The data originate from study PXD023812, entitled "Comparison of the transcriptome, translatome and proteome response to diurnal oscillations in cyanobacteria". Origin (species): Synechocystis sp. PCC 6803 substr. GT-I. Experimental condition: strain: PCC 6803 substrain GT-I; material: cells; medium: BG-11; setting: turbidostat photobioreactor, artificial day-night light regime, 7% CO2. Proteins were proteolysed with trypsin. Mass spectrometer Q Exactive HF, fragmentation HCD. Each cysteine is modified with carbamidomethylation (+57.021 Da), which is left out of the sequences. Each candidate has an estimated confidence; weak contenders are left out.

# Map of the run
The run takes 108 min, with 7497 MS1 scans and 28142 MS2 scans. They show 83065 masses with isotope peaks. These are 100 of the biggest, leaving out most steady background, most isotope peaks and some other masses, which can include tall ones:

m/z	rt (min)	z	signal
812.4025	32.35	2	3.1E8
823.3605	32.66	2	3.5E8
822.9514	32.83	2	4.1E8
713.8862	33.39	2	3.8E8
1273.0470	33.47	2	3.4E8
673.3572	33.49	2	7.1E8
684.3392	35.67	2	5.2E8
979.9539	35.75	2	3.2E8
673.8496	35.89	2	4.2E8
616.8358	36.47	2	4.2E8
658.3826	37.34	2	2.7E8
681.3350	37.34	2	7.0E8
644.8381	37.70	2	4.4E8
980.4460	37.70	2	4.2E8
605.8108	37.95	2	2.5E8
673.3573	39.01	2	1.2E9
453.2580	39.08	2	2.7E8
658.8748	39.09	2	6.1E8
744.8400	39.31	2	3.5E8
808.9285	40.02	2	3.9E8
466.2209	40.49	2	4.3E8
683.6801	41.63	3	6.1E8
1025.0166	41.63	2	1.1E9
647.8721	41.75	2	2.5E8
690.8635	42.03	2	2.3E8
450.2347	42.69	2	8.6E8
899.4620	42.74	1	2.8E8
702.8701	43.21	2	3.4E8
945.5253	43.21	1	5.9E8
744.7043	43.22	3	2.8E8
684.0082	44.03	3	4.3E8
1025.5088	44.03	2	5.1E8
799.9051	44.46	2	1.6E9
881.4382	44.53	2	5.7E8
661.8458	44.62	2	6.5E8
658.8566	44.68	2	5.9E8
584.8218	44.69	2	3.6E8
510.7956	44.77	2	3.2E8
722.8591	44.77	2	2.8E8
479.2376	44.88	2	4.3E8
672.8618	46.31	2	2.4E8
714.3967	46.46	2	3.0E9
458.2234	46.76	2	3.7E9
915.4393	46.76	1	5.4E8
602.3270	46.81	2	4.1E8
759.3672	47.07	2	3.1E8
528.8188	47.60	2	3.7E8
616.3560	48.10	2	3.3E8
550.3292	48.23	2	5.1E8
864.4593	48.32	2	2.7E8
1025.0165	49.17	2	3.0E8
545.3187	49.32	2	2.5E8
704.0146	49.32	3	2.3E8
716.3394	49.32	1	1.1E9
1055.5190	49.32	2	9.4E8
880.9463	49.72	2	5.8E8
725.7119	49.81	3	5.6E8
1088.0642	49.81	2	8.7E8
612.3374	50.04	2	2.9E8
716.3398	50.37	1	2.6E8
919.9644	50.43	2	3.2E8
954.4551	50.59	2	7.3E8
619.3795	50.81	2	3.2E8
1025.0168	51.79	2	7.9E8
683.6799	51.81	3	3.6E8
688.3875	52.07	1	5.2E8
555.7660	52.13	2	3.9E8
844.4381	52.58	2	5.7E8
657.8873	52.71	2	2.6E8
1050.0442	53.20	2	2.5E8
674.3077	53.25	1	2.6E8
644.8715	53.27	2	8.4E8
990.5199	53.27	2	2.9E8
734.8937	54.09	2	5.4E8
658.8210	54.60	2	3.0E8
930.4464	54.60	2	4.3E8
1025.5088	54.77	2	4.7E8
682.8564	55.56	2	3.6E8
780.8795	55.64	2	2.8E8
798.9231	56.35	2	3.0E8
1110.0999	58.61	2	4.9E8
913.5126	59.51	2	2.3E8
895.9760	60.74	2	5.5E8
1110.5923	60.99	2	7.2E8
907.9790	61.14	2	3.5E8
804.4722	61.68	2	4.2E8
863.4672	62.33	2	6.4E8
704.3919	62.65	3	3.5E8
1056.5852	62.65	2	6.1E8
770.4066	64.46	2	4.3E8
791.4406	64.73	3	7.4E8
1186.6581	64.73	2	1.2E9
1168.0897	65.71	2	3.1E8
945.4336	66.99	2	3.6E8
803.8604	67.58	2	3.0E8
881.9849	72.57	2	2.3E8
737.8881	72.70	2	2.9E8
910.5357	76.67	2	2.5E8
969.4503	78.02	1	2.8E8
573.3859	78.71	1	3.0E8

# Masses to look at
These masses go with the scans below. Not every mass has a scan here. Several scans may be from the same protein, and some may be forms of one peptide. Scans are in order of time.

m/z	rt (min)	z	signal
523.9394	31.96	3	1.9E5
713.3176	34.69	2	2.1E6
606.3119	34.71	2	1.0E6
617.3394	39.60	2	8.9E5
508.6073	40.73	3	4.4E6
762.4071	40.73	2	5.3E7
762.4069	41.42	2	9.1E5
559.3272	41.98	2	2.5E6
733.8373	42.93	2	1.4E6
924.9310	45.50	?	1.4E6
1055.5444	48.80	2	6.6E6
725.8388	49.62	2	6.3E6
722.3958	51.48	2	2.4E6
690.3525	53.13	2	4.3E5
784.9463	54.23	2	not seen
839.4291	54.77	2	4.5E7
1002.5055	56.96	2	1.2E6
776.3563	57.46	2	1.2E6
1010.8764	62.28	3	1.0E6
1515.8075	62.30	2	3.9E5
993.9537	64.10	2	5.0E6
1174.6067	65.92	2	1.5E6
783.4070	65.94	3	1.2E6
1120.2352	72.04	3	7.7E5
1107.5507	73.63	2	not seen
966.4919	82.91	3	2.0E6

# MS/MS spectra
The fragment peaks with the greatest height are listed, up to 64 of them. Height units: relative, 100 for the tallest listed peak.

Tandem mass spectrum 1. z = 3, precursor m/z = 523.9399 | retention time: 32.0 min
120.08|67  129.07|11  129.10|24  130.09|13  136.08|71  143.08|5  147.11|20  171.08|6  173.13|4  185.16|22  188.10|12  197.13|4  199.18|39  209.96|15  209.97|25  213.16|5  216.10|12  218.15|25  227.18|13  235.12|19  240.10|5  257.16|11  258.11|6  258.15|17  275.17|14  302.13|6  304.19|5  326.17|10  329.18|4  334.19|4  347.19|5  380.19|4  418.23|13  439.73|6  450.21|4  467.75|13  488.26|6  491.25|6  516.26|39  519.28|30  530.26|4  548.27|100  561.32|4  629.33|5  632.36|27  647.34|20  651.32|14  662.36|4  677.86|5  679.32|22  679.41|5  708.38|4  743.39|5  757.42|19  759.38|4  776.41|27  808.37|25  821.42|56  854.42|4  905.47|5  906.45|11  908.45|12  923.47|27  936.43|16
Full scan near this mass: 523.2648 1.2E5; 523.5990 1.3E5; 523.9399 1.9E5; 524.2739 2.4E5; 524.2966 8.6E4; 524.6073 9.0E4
Call: NTPHVINFVGSEQK, probability 99%
Annotated peaks:
y5 548.27
immonium F 120.08
b8 923.47
b7 776.41
y1-H2O 129.10
y6 647.34
y1 147.11
y2-NH3 258.15
y2 275.17
y1-NH3 130.09
a2 188.10
b2 216.10
y8 908.45
b8-NH3 906.45
y2-H2O 257.16
y4 491.25
y12++ 677.86
y11++ 629.33
b8-H2O 905.47
internal PHVIN 561.32
y5-H2O 530.26
b4 450.21
internal PHV 334.19
b7-NH3++ 380.19
b7-NH3 759.38
internal PHVINF 708.38
b6 662.36

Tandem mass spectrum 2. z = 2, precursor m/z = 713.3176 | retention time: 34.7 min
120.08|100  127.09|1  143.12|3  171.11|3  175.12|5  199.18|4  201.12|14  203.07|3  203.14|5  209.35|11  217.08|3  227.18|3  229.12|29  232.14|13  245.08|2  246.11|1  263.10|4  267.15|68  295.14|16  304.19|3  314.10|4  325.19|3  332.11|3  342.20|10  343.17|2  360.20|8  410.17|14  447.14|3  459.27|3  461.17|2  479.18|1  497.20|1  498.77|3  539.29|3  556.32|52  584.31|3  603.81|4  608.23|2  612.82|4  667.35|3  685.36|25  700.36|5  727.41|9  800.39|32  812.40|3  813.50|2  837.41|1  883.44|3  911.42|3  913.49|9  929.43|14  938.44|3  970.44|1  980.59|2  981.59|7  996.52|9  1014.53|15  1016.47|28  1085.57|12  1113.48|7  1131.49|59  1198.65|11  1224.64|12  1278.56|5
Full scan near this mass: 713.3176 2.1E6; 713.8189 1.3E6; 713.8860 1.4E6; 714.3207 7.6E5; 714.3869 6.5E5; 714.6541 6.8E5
Call: FFDSEDEPVQGR, probability 99%
Annotated peaks:
immonium F 120.08
a2 267.15
y10 1131.49
y5 556.32
y7 800.39
y9 1016.47
y6 685.36
b2 295.14
y8 929.43
b3 410.17
y2 232.14
y3 360.20
y10-H2O 1113.48
y11 1278.56
y1 175.12
internal FD 263.10
internal DSE-H2O 314.10
internal SE 217.08
internal DS 203.07
y4 459.27
internal DSE 332.11
y5-NH3 539.29
y8-H2O 911.42
internal PVQ 325.19
internal DSED 447.14
y6-H2O 667.35
internal ED 245.08
y3-NH3 343.17
b5-H2O 608.23
b4 497.20
Likely interfering peptide: VELATGRPGTNAGLA, 2+, precursor 713.89. Ions: y2 203.14, b2 229.12, b3 342.20, y8 700.36, b7 727.41, y10 913.49, y11 1014.53, y12 1085.57, y13 1198.65, b13 1224.64

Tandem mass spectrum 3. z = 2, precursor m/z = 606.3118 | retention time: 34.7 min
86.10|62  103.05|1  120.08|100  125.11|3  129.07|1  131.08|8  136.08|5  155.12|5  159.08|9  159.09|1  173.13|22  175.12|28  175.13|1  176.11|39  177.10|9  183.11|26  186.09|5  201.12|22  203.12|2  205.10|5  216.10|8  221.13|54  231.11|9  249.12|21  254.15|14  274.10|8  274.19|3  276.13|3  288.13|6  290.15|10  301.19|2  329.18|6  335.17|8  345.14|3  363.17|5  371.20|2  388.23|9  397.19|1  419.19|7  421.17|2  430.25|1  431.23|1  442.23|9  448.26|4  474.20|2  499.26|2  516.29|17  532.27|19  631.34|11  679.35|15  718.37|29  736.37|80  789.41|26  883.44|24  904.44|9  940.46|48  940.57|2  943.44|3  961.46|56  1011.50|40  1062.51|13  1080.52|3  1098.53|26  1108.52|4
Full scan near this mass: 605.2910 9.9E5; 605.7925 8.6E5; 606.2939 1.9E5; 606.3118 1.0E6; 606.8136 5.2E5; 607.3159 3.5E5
Call: LSAGFGYQNVR, probability 99%
Annotated peaks:
immonium F 120.08
y6 736.37
immonium L/I 86.10
y8 940.46
y9 1011.50
y1 175.12
b2-H2O 183.11
y10 1098.53
y7 883.44
b2 201.12
a2 173.13
y4 516.29
y5 679.35
b3-H2O 254.15
internal GF-CO 177.10
y3 388.23
internal SA 159.08
y7++ 442.23
internal SAG 216.10
internal SA-CO 131.08
b4 329.18
internal GF 205.10
immonium Y 136.08
internal SAGF 363.17
internal AGF 276.13
y2 274.19
y10-H2O 1080.52
a4 301.19
y4-NH3 499.26
y3-NH3 371.20
internal AG 129.07

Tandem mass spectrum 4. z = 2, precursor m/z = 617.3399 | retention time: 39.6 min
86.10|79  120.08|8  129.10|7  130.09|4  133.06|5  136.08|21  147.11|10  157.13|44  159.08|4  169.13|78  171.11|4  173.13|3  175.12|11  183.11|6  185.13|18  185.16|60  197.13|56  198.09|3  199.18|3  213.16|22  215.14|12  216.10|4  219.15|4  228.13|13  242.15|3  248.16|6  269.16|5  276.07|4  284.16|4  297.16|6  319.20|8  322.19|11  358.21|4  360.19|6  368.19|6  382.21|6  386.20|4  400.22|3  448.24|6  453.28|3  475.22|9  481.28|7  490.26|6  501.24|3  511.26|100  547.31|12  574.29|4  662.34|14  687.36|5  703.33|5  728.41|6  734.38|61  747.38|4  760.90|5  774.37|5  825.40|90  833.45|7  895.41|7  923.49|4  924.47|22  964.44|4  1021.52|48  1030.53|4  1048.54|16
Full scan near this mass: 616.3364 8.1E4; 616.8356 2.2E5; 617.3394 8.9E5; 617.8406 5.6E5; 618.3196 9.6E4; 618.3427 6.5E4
Call: VLPVYDVEATK, probability 99%
Annotated peaks:
y9++ 511.26
y7 825.40
immonium L/I 86.10
internal PV-CO 169.13
a2 185.16
internal PV 197.13
y9 1021.52
y8 924.47
b2 213.16
immonium Y 136.08
y6 662.34
y5 547.31
y1 147.11
internal PVYD 475.22
y3 319.20
y1-H2O 129.10
y2 248.16
y4 448.24
internal PVY 360.19
internal PVYDVE 703.33
internal PVYDV 574.29
y1-NH3 130.09
Likely interfering peptide: ALGGTVPFGQASK, 2+, precursor 616.84. Ions: b2 185.13, b3 242.15, b5 400.22, y5 490.26, y7 734.38, y8 833.45, y11 1048.54

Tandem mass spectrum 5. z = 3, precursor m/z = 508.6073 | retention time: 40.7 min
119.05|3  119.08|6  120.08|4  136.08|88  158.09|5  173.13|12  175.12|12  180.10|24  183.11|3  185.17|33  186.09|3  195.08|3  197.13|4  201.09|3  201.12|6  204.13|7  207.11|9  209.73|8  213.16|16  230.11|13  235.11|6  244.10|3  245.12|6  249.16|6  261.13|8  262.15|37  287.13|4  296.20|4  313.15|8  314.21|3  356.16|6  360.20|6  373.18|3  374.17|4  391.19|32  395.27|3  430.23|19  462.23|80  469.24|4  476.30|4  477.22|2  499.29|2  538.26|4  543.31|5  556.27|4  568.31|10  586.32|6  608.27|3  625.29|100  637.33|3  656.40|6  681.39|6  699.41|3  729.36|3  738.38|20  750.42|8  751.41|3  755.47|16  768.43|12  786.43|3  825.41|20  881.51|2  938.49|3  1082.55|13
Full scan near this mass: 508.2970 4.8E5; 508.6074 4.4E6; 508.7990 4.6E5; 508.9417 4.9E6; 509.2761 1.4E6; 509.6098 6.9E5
Call: LVTQGSLSLYAESR, probability 99%
Annotated peaks:
y5 625.29
immonium Y 136.08
y4 462.23
y2 262.15
a2 185.17
y3 391.19
y7 825.41
y6 738.38
b2 213.16
y10 1082.55
internal TQ 230.11
b8-H2O 768.43
internal VT-CO 173.13
y1 175.12
b6-H2O 568.31
internal YA-CO 207.11
y5++ 313.15
internal VT 201.12
b6 586.32
internal YA 235.11
b7-H2O 681.39
y2-NH3 245.12
y1-NH3 158.09
internal TQG 287.13
y3-NH3 374.17
b3-H2O 296.20
b8 786.43
y3-H2O 373.18
internal VT-H2O 183.11
y5-NH3 608.27
b7 699.41
internal AE 201.09
internal QG 186.09
b3 314.21
y8 938.49
b9-H2O 881.51
b5 499.29

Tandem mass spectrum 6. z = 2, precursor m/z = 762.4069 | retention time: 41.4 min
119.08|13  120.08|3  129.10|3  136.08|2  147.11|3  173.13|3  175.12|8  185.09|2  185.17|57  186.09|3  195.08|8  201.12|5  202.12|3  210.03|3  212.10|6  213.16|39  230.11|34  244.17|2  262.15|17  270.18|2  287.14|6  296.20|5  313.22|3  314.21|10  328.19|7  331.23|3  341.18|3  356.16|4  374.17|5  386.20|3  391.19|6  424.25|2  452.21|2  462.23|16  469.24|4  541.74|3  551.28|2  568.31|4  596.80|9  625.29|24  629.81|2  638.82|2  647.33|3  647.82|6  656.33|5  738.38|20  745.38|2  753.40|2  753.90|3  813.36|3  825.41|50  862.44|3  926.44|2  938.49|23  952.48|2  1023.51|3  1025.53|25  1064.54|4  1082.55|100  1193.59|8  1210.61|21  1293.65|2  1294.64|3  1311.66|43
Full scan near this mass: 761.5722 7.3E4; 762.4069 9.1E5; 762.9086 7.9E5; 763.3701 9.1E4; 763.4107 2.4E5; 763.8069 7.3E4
Same neutral mass as scan 5, in a different charge state. The peaks in common include scan 5's y2, y3, y4, y5, y6, y7, y8 and y10.
Call: LVTQGSLSLYAESR, probability 99%
Annotated peaks:
y10 1082.55
a2 185.17
y7 825.41
y12 1311.66
b2 213.16
internal TQ 230.11
y9 1025.53
y5 625.29
y8 938.49
y11 1210.61
y6 738.38
y2 262.15
y4 462.23
b3 314.21
y11-H2O++ 596.80
y11-NH3 1193.59
y1 175.12
internal TQG 287.14
y3 391.19
internal TQ-H2O 212.10
y12-NH3++ 647.82
internal VT 201.12
y12++ 656.33
b3-H2O 296.20
y3-NH3 374.17
y10-H2O 1064.54
b6-H2O 568.31
p-H2O++ isotope 753.90
internal QG 186.09
y12-H2O++ 647.33
y12-NH3 1294.64
internal VT-CO 173.13
internal TQ-CO 202.12
internal VTQG 386.20
p-H2O++ 753.40
y12-H2O 1293.65
immonium Y 136.08
b4-H2O 424.25

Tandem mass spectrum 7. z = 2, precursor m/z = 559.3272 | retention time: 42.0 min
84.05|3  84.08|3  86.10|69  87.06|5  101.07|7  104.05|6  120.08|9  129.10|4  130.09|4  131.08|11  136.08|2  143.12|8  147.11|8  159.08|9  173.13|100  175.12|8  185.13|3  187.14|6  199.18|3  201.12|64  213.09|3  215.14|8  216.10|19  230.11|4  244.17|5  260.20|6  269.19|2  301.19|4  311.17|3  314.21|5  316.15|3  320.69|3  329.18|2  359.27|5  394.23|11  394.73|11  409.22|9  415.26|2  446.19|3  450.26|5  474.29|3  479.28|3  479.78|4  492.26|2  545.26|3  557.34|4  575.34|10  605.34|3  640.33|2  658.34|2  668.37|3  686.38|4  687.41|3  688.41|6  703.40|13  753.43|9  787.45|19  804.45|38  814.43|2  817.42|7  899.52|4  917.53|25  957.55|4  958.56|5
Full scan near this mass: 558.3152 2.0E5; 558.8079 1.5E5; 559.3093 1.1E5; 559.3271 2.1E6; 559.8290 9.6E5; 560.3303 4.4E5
Call: SLLTQTDVLK, probability 99%
Annotated peaks:
a2 173.13
immonium L/I 86.10
b2 201.12
y7 804.45
y8 917.53
y6 703.40
y5 575.34
y1 147.11
internal LT 215.14
immonium Q 101.07
internal LT-CO 187.14
y2 260.20
y8-H2O++ 450.26
b3 314.21
y3 359.27
y1-H2O 129.10
internal TQ 230.11
y8-H2O 899.52
y1-NH3 130.09
y4 474.29
immonium Q-NH3 84.05
immonium K-NH3 84.08
internal TQTD 446.19
internal TDV 316.15
b4 415.26

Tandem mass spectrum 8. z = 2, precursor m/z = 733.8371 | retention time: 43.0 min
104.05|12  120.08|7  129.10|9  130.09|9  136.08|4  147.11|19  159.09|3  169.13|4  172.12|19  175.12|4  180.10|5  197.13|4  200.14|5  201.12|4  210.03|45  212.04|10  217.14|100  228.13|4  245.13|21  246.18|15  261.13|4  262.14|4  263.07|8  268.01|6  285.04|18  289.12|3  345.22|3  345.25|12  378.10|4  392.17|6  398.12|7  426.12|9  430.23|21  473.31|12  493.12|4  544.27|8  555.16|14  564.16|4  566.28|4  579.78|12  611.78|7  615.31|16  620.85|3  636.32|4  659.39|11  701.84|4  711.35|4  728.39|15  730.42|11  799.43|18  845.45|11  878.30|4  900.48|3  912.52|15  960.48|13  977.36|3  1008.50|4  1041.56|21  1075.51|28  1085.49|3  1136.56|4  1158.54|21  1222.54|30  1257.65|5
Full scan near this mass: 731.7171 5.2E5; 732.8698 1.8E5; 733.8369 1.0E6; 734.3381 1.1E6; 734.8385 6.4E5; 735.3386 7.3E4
Call: MIM[Oxidation]DDDAWQVVK, probability 99%
Annotated peaks:
a2 217.14
y10 1222.54
y9 1075.51
b2 245.13
y10-CH4SO 1158.54
y1 147.11
y2 246.18
y8 960.48
immonium M 104.05
y10-CH4SO++ 579.78
y3 345.25
y4 473.31
y7 845.45
y5 659.39
y6 730.42
y1-H2O 129.10
y1-NH3 130.09
internal M[Oxidation]D 263.07
y10++ 611.78
b3 392.17
internal QV-CO 200.14
internal QV 228.13
p-CH4SO++ 701.84
internal M[Oxidation]DDD 493.12
internal IM[Oxidation] 261.13
internal M[Oxidation]DD 378.10
immonium W 159.09

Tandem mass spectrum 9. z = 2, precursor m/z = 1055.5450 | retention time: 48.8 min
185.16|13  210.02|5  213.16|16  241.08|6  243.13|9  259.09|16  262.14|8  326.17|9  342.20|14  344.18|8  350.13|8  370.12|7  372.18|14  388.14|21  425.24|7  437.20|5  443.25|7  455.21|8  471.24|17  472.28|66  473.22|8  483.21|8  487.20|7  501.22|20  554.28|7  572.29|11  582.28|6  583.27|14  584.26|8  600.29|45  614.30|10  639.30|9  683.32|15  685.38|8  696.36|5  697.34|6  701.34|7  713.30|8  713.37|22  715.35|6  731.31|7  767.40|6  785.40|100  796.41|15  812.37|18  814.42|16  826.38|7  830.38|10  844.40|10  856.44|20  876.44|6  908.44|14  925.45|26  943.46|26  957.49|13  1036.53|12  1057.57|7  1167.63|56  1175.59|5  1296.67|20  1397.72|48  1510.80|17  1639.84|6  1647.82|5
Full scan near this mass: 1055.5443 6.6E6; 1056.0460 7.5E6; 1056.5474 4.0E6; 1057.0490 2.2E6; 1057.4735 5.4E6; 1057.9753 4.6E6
Call: VIEEEITELPTAPSEPLDK, probability 99%
Annotated peaks:
y7 785.40
y4 472.28
y11 1167.63
y13 1397.72
b5 600.29
b8 943.46
b8-H2O 925.45
b6 713.37
internal EEE 388.14
y12 1296.67
internal IEEE 501.22
y8 856.44
y14 1510.80
b4 471.24
internal EE 259.09
b7 814.42
b2 213.16
b7-H2O 796.41
b3 342.20
internal IEE 372.18
internal PTAPSE 583.27
a2 185.16
y9 957.49
y10-H2O 1036.53
a5 572.29
internal PLD 326.17
internal PSEPLD 639.30
internal IE 243.13
a6 685.38
internal EIT 344.18
y2 262.14
internal EEIT 473.22
internal EPLD 455.21
internal EEE-H2O 370.12
a4 443.25
y15 1639.84
internal EE-H2O 241.08
b5-H2O 582.28
y7-H2O 767.40
y16-NH3++ 876.44

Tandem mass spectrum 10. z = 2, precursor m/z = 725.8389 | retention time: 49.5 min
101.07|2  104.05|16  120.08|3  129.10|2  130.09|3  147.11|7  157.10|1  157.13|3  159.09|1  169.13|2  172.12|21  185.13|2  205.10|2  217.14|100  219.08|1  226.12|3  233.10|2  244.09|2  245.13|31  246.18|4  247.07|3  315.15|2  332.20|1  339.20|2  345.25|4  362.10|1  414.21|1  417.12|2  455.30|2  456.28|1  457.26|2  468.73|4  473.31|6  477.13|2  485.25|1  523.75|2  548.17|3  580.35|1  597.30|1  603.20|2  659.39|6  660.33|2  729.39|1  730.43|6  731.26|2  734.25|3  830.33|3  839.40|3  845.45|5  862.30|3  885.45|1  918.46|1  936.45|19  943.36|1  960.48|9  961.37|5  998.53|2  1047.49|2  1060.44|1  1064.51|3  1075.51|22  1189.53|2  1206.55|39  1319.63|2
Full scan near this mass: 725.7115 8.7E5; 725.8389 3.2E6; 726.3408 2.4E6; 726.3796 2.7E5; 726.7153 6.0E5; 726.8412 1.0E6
Relative to scan 8, this peptide measures about 16.00 Da lighter. Recurring here: that scan's y2, y3, y4, y5, y6, y7, y8 and y9. Shifted by that mass: scan 8's y10 to 1206.55.
Call: MIMDDDAWQVVK, probability 99%
Annotated peaks:
a2 217.14
y10 1206.55
b2 245.13
y9 1075.51
immonium M 104.05
y8 960.48
y1 147.11
y4 473.31
y6 730.43
y5 659.39
y7 845.45
y3 345.25
y2 246.18
y1-NH3 130.09
internal MD 247.07
immonium Q 101.07
y11 1319.63
internal MDDD 477.13
internal DDDA 417.12
internal WQ 315.15
y4-H2O 455.30
y1-H2O 129.10
y10-NH3 1189.53
y4-NH3 456.28
internal WQV 414.21
internal MDD 362.10
immonium W 159.09
internal MD-CO 219.08
internal AWQV 485.25

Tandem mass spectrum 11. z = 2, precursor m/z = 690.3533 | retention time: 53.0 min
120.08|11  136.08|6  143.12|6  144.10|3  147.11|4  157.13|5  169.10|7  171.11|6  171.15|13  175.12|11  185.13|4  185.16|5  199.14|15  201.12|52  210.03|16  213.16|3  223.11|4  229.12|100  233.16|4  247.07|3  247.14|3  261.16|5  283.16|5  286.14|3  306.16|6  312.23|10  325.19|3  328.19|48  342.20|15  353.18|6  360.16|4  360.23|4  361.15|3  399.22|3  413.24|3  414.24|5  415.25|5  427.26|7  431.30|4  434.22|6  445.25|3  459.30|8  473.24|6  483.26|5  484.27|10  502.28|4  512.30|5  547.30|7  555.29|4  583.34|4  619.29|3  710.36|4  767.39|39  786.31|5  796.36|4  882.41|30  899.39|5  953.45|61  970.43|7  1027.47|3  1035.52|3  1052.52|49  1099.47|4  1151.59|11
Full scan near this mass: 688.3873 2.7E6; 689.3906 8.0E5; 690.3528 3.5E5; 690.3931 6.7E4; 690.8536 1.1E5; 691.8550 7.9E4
Call: DLVVADGYLQMR, probability 99%
Annotated peaks:
b2 229.12
y8 953.45
a2 201.12
y9 1052.52
b3 328.19
y6 767.39
y7 882.41
internal VV 199.14
internal VV-CO 171.15
y1 175.12
y10 1151.59
internal LVV 312.23
y4 547.30
b4 427.26
y3 434.22
y2 306.16
internal VA-CO 143.12
immonium Y 136.08
internal VA 171.11
internal LV-CO 185.16
y5 710.36
internal VAD 286.14
internal LV 213.16

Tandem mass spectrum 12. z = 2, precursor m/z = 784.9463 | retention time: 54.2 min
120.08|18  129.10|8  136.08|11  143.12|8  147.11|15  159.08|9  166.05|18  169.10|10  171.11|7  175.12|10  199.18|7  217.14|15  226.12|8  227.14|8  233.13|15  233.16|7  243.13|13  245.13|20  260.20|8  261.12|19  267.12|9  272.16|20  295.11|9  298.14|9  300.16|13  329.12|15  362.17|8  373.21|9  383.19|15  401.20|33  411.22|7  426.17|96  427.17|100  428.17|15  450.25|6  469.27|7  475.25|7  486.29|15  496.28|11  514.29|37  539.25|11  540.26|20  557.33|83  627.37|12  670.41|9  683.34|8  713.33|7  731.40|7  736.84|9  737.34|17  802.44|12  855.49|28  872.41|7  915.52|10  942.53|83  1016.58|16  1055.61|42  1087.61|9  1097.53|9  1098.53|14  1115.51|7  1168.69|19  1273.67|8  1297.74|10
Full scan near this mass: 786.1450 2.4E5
Call: TGLELISGQIPAELK, probability 98%
Annotated peaks:
y5 557.33
y9 942.53
y10 1055.61
b5 514.29
b4 401.20
y8 855.49
b3 272.16
y11 1168.69
a5 486.29
y1 147.11
b4-H2O 383.19
internal GLE 300.16
b6 627.37
b5-H2O 496.28
y12 1297.74
y6 670.41
internal PAE 298.14
b2 159.08
a4 373.21
y2 260.20
y1-H2O 129.10
internal IPAE 411.22

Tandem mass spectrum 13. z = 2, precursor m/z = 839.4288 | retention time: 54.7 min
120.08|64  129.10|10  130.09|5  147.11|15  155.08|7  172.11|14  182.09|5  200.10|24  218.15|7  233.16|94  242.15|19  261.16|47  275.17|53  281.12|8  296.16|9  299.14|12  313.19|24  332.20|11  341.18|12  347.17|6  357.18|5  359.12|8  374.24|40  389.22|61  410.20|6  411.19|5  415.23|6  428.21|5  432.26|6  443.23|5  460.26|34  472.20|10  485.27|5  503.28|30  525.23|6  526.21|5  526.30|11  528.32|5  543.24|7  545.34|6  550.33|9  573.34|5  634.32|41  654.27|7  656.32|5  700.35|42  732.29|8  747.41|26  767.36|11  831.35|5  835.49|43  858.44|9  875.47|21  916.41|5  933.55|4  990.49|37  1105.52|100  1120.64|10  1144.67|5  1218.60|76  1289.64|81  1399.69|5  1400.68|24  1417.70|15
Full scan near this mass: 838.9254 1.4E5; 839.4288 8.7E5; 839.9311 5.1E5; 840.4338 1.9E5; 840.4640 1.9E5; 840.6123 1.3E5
Call: FLQALDDQLMEVGAK, probability 99%
Annotated peaks:
y10 1105.52
a2 233.16
y12 1289.64
y11 1218.60
immonium F 120.08
b3 389.22
y3 275.17
b2 261.16
y13-H2O++ 700.35
y6 634.32
y4 374.24
y9 990.49
b4 460.26
y5 503.28
y7 747.41
internal LQA 313.19
internal QA 200.10
y13-NH3 1400.68
y8 875.47
internal LQ 242.15
y1 147.11
y13 1417.70
internal QA-CO 172.11
internal LDDQ 472.20
y1-H2O 129.10
y8-NH3 858.44
internal DDQ 359.12
y2 218.15
a4 432.26
a5 545.34
internal QALD 428.21
y5-H2O 485.27
y1-NH3 130.09
b4-NH3 443.23
b5 573.34
internal DQL 357.18
y13-H2O 1399.69

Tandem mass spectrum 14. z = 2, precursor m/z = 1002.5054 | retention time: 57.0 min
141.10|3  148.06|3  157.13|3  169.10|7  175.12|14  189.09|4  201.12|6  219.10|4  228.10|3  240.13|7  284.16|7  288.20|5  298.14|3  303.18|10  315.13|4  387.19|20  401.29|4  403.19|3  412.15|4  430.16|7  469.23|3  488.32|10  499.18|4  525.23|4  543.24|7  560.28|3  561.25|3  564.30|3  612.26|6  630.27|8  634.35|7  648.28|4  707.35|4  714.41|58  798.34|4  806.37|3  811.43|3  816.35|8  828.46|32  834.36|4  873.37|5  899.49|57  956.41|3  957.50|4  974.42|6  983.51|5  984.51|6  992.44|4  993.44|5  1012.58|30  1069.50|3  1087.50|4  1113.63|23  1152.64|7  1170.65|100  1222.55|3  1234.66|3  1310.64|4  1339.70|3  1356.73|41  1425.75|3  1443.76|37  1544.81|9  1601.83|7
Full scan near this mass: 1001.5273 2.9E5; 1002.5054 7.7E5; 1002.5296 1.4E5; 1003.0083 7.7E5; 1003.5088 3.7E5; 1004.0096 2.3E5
Call: LSDSGTSWGTIANPESLLR, probability 99%
Annotated peaks:
y11 1170.65
y6 714.41
y8 899.49
y12 1356.73
y13 1443.76
y7 828.46
y9 1012.58
y10 1113.63
y1 175.12
y4 488.32
y14 1544.81
b8-H2O 816.35
b7-H2O 630.27
y15 1601.83
y11-H2O 1152.64
b6-H2O 543.24
b10-H2O 974.42
b2 201.12
y2 288.20
b9-H2O 873.37
b7 648.28
b11-H2O 1087.50
b10 992.44
b8 834.36
internal TS 189.09
y3 401.29
b6 561.25
a8 806.37
y7-NH3 811.43
b3-H2O 298.14
y13-H2O 1425.75
y12-NH3 1339.70

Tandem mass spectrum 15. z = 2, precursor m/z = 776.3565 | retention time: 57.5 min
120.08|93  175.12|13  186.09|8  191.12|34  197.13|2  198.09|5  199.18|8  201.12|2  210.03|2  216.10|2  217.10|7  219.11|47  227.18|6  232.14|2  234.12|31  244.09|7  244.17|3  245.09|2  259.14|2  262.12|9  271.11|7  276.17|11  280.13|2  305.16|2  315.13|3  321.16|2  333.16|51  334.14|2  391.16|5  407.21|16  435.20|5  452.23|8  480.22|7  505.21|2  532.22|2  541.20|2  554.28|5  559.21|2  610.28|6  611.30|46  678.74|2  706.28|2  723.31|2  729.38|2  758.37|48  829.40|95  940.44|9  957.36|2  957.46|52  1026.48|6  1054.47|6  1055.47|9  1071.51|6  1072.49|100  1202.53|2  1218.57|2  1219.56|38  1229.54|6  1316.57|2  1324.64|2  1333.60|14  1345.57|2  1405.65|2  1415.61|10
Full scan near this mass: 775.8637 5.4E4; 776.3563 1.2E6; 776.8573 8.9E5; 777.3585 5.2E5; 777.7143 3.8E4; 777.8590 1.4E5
Call: FANFN[Deamidated]QAFGFMTR, probability 99%
Annotated peaks:
y9 1072.49
y7 829.40
immonium F 120.08
y8 957.46
b3 333.16
y6 758.37
b2 219.11
y5 611.30
y10 1219.56
a2 191.12
internal NF-CO 234.12
y3 407.21
y11 1333.60
y1 175.12
y2 276.17
internal NF 262.12
y8-NH3 940.44
y9-NH3 1055.47
internal AN 186.09
a4 452.23
internal N[Deamidated]Q 244.09
b4 480.22
y10++ 610.28
y9-H2O 1054.47
internal FN[Deamidated]Q 391.16
y4 554.28
internal N[Deamidated]QA 315.13
b6-NH3 706.28
b6 723.31
y11-NH3 1316.57
a3 305.16
internal NFN[Deamidated]Q 505.21
internal N[Deamidated]Q-CO 216.10
y10-NH3 1202.53
y2-NH3 259.14

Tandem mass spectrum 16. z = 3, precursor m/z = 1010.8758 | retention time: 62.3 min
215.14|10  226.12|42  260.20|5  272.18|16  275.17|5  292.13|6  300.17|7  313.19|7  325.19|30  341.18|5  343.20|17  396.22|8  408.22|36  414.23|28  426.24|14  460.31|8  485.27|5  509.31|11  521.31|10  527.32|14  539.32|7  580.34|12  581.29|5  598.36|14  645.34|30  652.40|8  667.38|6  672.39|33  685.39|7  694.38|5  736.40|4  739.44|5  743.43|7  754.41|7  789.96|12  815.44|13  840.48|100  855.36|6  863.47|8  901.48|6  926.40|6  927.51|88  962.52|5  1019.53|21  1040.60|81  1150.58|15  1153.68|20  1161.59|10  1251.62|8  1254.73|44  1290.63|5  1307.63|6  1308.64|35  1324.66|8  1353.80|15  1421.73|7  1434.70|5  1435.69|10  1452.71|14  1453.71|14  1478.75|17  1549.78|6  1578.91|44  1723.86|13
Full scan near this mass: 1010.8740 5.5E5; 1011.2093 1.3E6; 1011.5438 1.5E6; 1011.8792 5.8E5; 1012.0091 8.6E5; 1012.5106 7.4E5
Call: TIQALASSFNQYQPQVTILSPAPDTVLK, probability 99%
Annotated peaks:
y8 840.48
y9 927.51
y10 1040.60
y15 1578.91
y12 1254.73
internal QP 226.12
y6 672.39
b3-H2O 325.19
b4 414.23
y11 1153.68
b3 343.20
y13 1353.80
b13 isotope 1453.71
b5 527.32
b6 598.36
internal PQVT 426.24
b13 1452.71
b6-H2O 580.34
y15++ 789.96
b5-H2O 509.31
b11 1161.59
b13-NH3 1435.69
b2 215.14
y4 460.31
b4-H2O 396.22
internal PQVTIL 652.40
b12 1324.66
internal PQVTI 539.32
internal IQA 313.19
b7 685.39
b8-H2O 754.41
y7 743.43
b7-H2O 667.38
b9-H2O 901.48
internal QY 292.13
b12-NH3 1307.63
y2 260.20
internal PAPDTV 581.29
b13-H2O 1434.70

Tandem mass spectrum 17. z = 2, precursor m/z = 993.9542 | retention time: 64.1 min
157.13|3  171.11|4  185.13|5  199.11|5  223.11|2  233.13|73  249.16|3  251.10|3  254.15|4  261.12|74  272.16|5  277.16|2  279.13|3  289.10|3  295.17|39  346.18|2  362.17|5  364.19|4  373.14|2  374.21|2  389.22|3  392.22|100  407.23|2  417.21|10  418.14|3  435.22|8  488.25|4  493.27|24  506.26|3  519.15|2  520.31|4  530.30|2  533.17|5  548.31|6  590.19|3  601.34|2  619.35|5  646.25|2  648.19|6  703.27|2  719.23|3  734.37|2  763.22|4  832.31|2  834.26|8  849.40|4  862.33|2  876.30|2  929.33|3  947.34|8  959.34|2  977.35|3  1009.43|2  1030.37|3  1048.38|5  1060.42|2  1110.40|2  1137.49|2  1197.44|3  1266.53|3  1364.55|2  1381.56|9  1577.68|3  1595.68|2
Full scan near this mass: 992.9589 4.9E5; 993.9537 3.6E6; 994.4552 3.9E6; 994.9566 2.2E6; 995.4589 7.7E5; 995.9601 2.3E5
Call: ALSYLADDCQEDITPYI, probability 99%
Annotated peaks:
y3 392.22
internal PY 261.12
internal PY-CO 233.13
y2 295.17
y4 493.27
b4-H2O 417.21
b12 1381.56
b4 435.22
b5 548.31
internal TPY 362.17
b2 185.13
internal TP 199.11
internal DCQE 533.17
b3 272.16
b6 619.35
internal LSY 364.19
a5 520.31
b8 849.40
internal TP-CO 171.11
b3-H2O 254.15
b11 1266.53
a2 157.13
internal CQE 418.14
internal CQ 289.10
internal SY 251.10
b14-H2O 1577.68
b7 734.37
a4 407.23
internal QED 373.14
b5-H2O 530.30
internal DDCQ 519.15
b6-H2O 601.34
y3-H2O 374.21
internal SY-CO 223.11
b10 1137.49
b9 1009.43
y2-H2O 277.16
b14 1595.68
internal LSY-H2O 346.18

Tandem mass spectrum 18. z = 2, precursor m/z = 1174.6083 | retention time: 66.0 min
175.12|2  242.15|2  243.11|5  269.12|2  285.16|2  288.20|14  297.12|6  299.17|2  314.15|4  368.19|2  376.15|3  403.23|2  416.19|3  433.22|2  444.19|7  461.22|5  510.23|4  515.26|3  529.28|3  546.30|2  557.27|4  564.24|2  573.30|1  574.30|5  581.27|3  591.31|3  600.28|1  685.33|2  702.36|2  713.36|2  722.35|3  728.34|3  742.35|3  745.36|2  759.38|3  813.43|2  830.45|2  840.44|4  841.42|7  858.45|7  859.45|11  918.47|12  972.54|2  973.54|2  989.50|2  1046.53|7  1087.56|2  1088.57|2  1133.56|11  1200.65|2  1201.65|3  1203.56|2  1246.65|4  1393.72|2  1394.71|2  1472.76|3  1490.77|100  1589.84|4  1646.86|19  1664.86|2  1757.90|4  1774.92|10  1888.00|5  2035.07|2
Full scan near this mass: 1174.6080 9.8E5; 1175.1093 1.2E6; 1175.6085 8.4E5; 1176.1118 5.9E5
Call: GNAAFIQGVPFLSGAPVMSTDLR, probability 98%
Annotated peaks:
y14 1490.77
y16 1646.86
y2 288.20
y8 918.47
y11 1133.56
y17 1774.92
b9 858.45
b5-NH3 444.19
b9-NH3 841.42
y10 1046.53
b4-NH3 297.12
b5 461.22
b6 574.30
b3 243.11
y18 1888.00
b18 1757.90
y15 1589.84
b4 314.15
b6-NH3 557.27
b9-H2O 840.44
y12 1246.65
y6 722.35
b8 759.38
y5 591.31
y14-H2O 1472.76
b8-NH3 742.35
a6 546.30
y1 175.12
a9 830.45
a5 433.22
y13 isotope 1394.71
y13 1393.72
b7-NH3 685.33
internal IQ 242.15
internal QGV 285.16
y3 403.23
y19 2035.07
internal IQG 299.17
b7 702.36
y5-H2O 573.30

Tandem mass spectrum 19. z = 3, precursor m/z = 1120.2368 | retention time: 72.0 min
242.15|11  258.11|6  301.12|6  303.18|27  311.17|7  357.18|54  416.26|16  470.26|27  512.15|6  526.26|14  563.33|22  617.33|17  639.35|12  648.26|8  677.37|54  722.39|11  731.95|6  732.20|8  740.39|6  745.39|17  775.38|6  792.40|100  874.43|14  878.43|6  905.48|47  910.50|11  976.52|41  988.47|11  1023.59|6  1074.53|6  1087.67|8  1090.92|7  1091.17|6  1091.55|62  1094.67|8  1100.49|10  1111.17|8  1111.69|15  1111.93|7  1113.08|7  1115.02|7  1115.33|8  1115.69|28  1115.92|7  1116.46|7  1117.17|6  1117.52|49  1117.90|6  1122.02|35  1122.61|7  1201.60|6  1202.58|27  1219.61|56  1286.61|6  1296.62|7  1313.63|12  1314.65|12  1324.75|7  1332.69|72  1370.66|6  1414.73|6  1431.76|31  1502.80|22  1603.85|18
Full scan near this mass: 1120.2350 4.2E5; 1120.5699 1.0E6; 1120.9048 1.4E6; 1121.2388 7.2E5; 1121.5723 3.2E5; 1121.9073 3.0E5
Call: VEQIFQENEPVGGTNLTAVLQDALN[Deamidated]NFLQR, probability 95%
Annotated peaks:
y6 792.40
y11 1332.69
y9 1091.55
y10 1219.61
y5 677.37
b3 357.18
b9 1117.52
y7 905.48
y8 976.52
y12 1431.76
y2 303.18
b4 470.26
y10-NH3 1202.58
y13 1502.80
y4 563.33
y14 1603.85
b6 745.39
b5 617.33
y3 416.26
b7 874.43
internal PVGGTN 526.26
b11 1313.63
b8 988.47
internal QI 242.15
b9-NH3 1100.49
internal PVGG 311.17
b11-NH3 1296.62
y21-NH3++ 1113.08
b12 1370.66
y6-NH3 775.38
y10-H2O 1201.60
y12-NH3 1414.73
y9-NH3 1074.53
internal EQ 258.11

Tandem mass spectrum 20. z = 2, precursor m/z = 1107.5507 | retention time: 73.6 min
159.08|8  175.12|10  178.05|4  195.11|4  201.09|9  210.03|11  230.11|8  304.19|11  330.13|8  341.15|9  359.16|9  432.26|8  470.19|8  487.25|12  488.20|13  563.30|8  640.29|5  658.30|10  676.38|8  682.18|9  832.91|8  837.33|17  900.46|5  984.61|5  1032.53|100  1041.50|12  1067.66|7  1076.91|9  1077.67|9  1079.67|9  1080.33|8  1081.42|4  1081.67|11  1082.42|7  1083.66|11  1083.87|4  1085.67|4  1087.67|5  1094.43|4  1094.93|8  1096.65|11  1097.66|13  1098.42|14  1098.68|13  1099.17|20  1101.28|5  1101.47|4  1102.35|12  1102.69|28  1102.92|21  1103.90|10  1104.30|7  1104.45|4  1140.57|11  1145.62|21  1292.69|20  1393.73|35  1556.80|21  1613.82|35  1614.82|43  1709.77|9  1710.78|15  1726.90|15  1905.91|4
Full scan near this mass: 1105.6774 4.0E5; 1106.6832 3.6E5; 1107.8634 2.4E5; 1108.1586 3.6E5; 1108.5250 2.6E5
Call: SAAEELGYTFLPCVLMGLSR, probability 99%
Annotated peaks:
y9 1032.53
y14 isotope 1614.82
y14 1613.82
y12 1393.73
y10 1145.62
y13 1556.80
y11 1292.69
y15 1726.90
b5 488.20
b7 658.30
y1 175.12
b4-H2O 341.15
b4 359.16
internal AE 201.09
internal AEE 330.13
b5-H2O 470.19
b3 230.11
y5 563.30
y4 432.26
b2 159.08
y6 676.38
b7-H2O 640.29

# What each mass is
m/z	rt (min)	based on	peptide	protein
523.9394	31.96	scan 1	NTPHVINFVGSEQK	nusG
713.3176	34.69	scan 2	FFDSEDEPVQGR	IAP75
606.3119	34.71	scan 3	LSAGFGYQNVR	IAP75
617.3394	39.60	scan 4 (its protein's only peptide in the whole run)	VLPVYDVEATK	Sll0237 protein (P73900) (rests on one peptide)
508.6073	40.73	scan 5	LVTQGSLSLYAESR	Slr0793 protein (Q55934)
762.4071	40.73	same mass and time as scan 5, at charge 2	LVTQGSLSLYAESR	Slr0793 protein (Q55934)
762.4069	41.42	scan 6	LVTQGSLSLYAESR	Slr0793 protein (Q55934)
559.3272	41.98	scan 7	SLLTQTDVLK	Slr1648 protein (P74370)
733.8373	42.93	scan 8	MIM[Oxidation]DDDAWQVVK	nusG
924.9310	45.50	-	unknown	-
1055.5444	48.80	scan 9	VIEEEITELPTAPSEPLDK	Slr1624 protein (P74339)
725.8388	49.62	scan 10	MIMDDDAWQVVK	nusG
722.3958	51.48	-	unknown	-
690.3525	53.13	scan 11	DLVVADGYLQMR	sll0335
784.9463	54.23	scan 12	TGLELISGQIPAELK	Slr1648 protein (P74370)
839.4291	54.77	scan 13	FLQALDDQLMEVGAK	Slr1338 protein (P74074)
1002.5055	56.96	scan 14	LSDSGTSWGTIANPESLLR	Slr1287 protein (P74202)
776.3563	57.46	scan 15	FANFN[Deamidated]QAFGFMTR	ssl2296
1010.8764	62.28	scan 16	TIQALASSFNQYQPQVTILSPAPDTVLK	Slr1624 protein (P74339)
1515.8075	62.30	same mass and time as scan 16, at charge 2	TIQALASSFNQYQPQVTILSPAPDTVLK	Slr1624 protein (P74339)
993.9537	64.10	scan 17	ALSYLADDCQEDITPYI	Slr1194 protein (P73342)
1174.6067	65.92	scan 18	GNAAFIQGVPFLSGAPVMSTDLR	murA
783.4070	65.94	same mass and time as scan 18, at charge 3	GNAAFIQGVPFLSGAPVMSTDLR	murA
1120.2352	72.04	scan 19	VEQIFQENEPVGGTNLTAVLQDALN[Deamidated]NFLQR	Slr1338 protein (P74074)
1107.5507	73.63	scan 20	SAAEELGYTFLPCVLMGLSR	Slr1287 protein (P74202)
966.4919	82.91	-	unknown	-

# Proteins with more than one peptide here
- Scans 1, 8 and 10: 2 peptides of Transcription termination/antitermination protein NusG (nusG, P36265). These scans cover residues 88-113 of its 205 residues.
- Scans 2 and 3: 2 peptides of Chloroplast import-associated channel IAP75 (IAP75, P73472). These scans cover residues 424-435 and 619-629 of its 861 residues.
- Scans 7 and 12: 2 peptides of Slr1648 protein (slr1648, P74370). These scans cover residues 24-38 and 116-125 of its 480 residues.
- Scans 9 and 16: 2 peptides of Slr1624 protein (slr1624, P74339). These scans cover residues 69-96 and 432-450 of its 458 residues.
- Scans 13 and 19: 2 peptides of Slr1338 protein (slr1338, P74074). These scans cover residues 71-100 and 159-173 of its 200 residues.
- Scans 14 and 20: 2 peptides of Slr1287 protein (slr1287, P74202). These scans cover residues 118-136 and 215-234 of its 336 residues.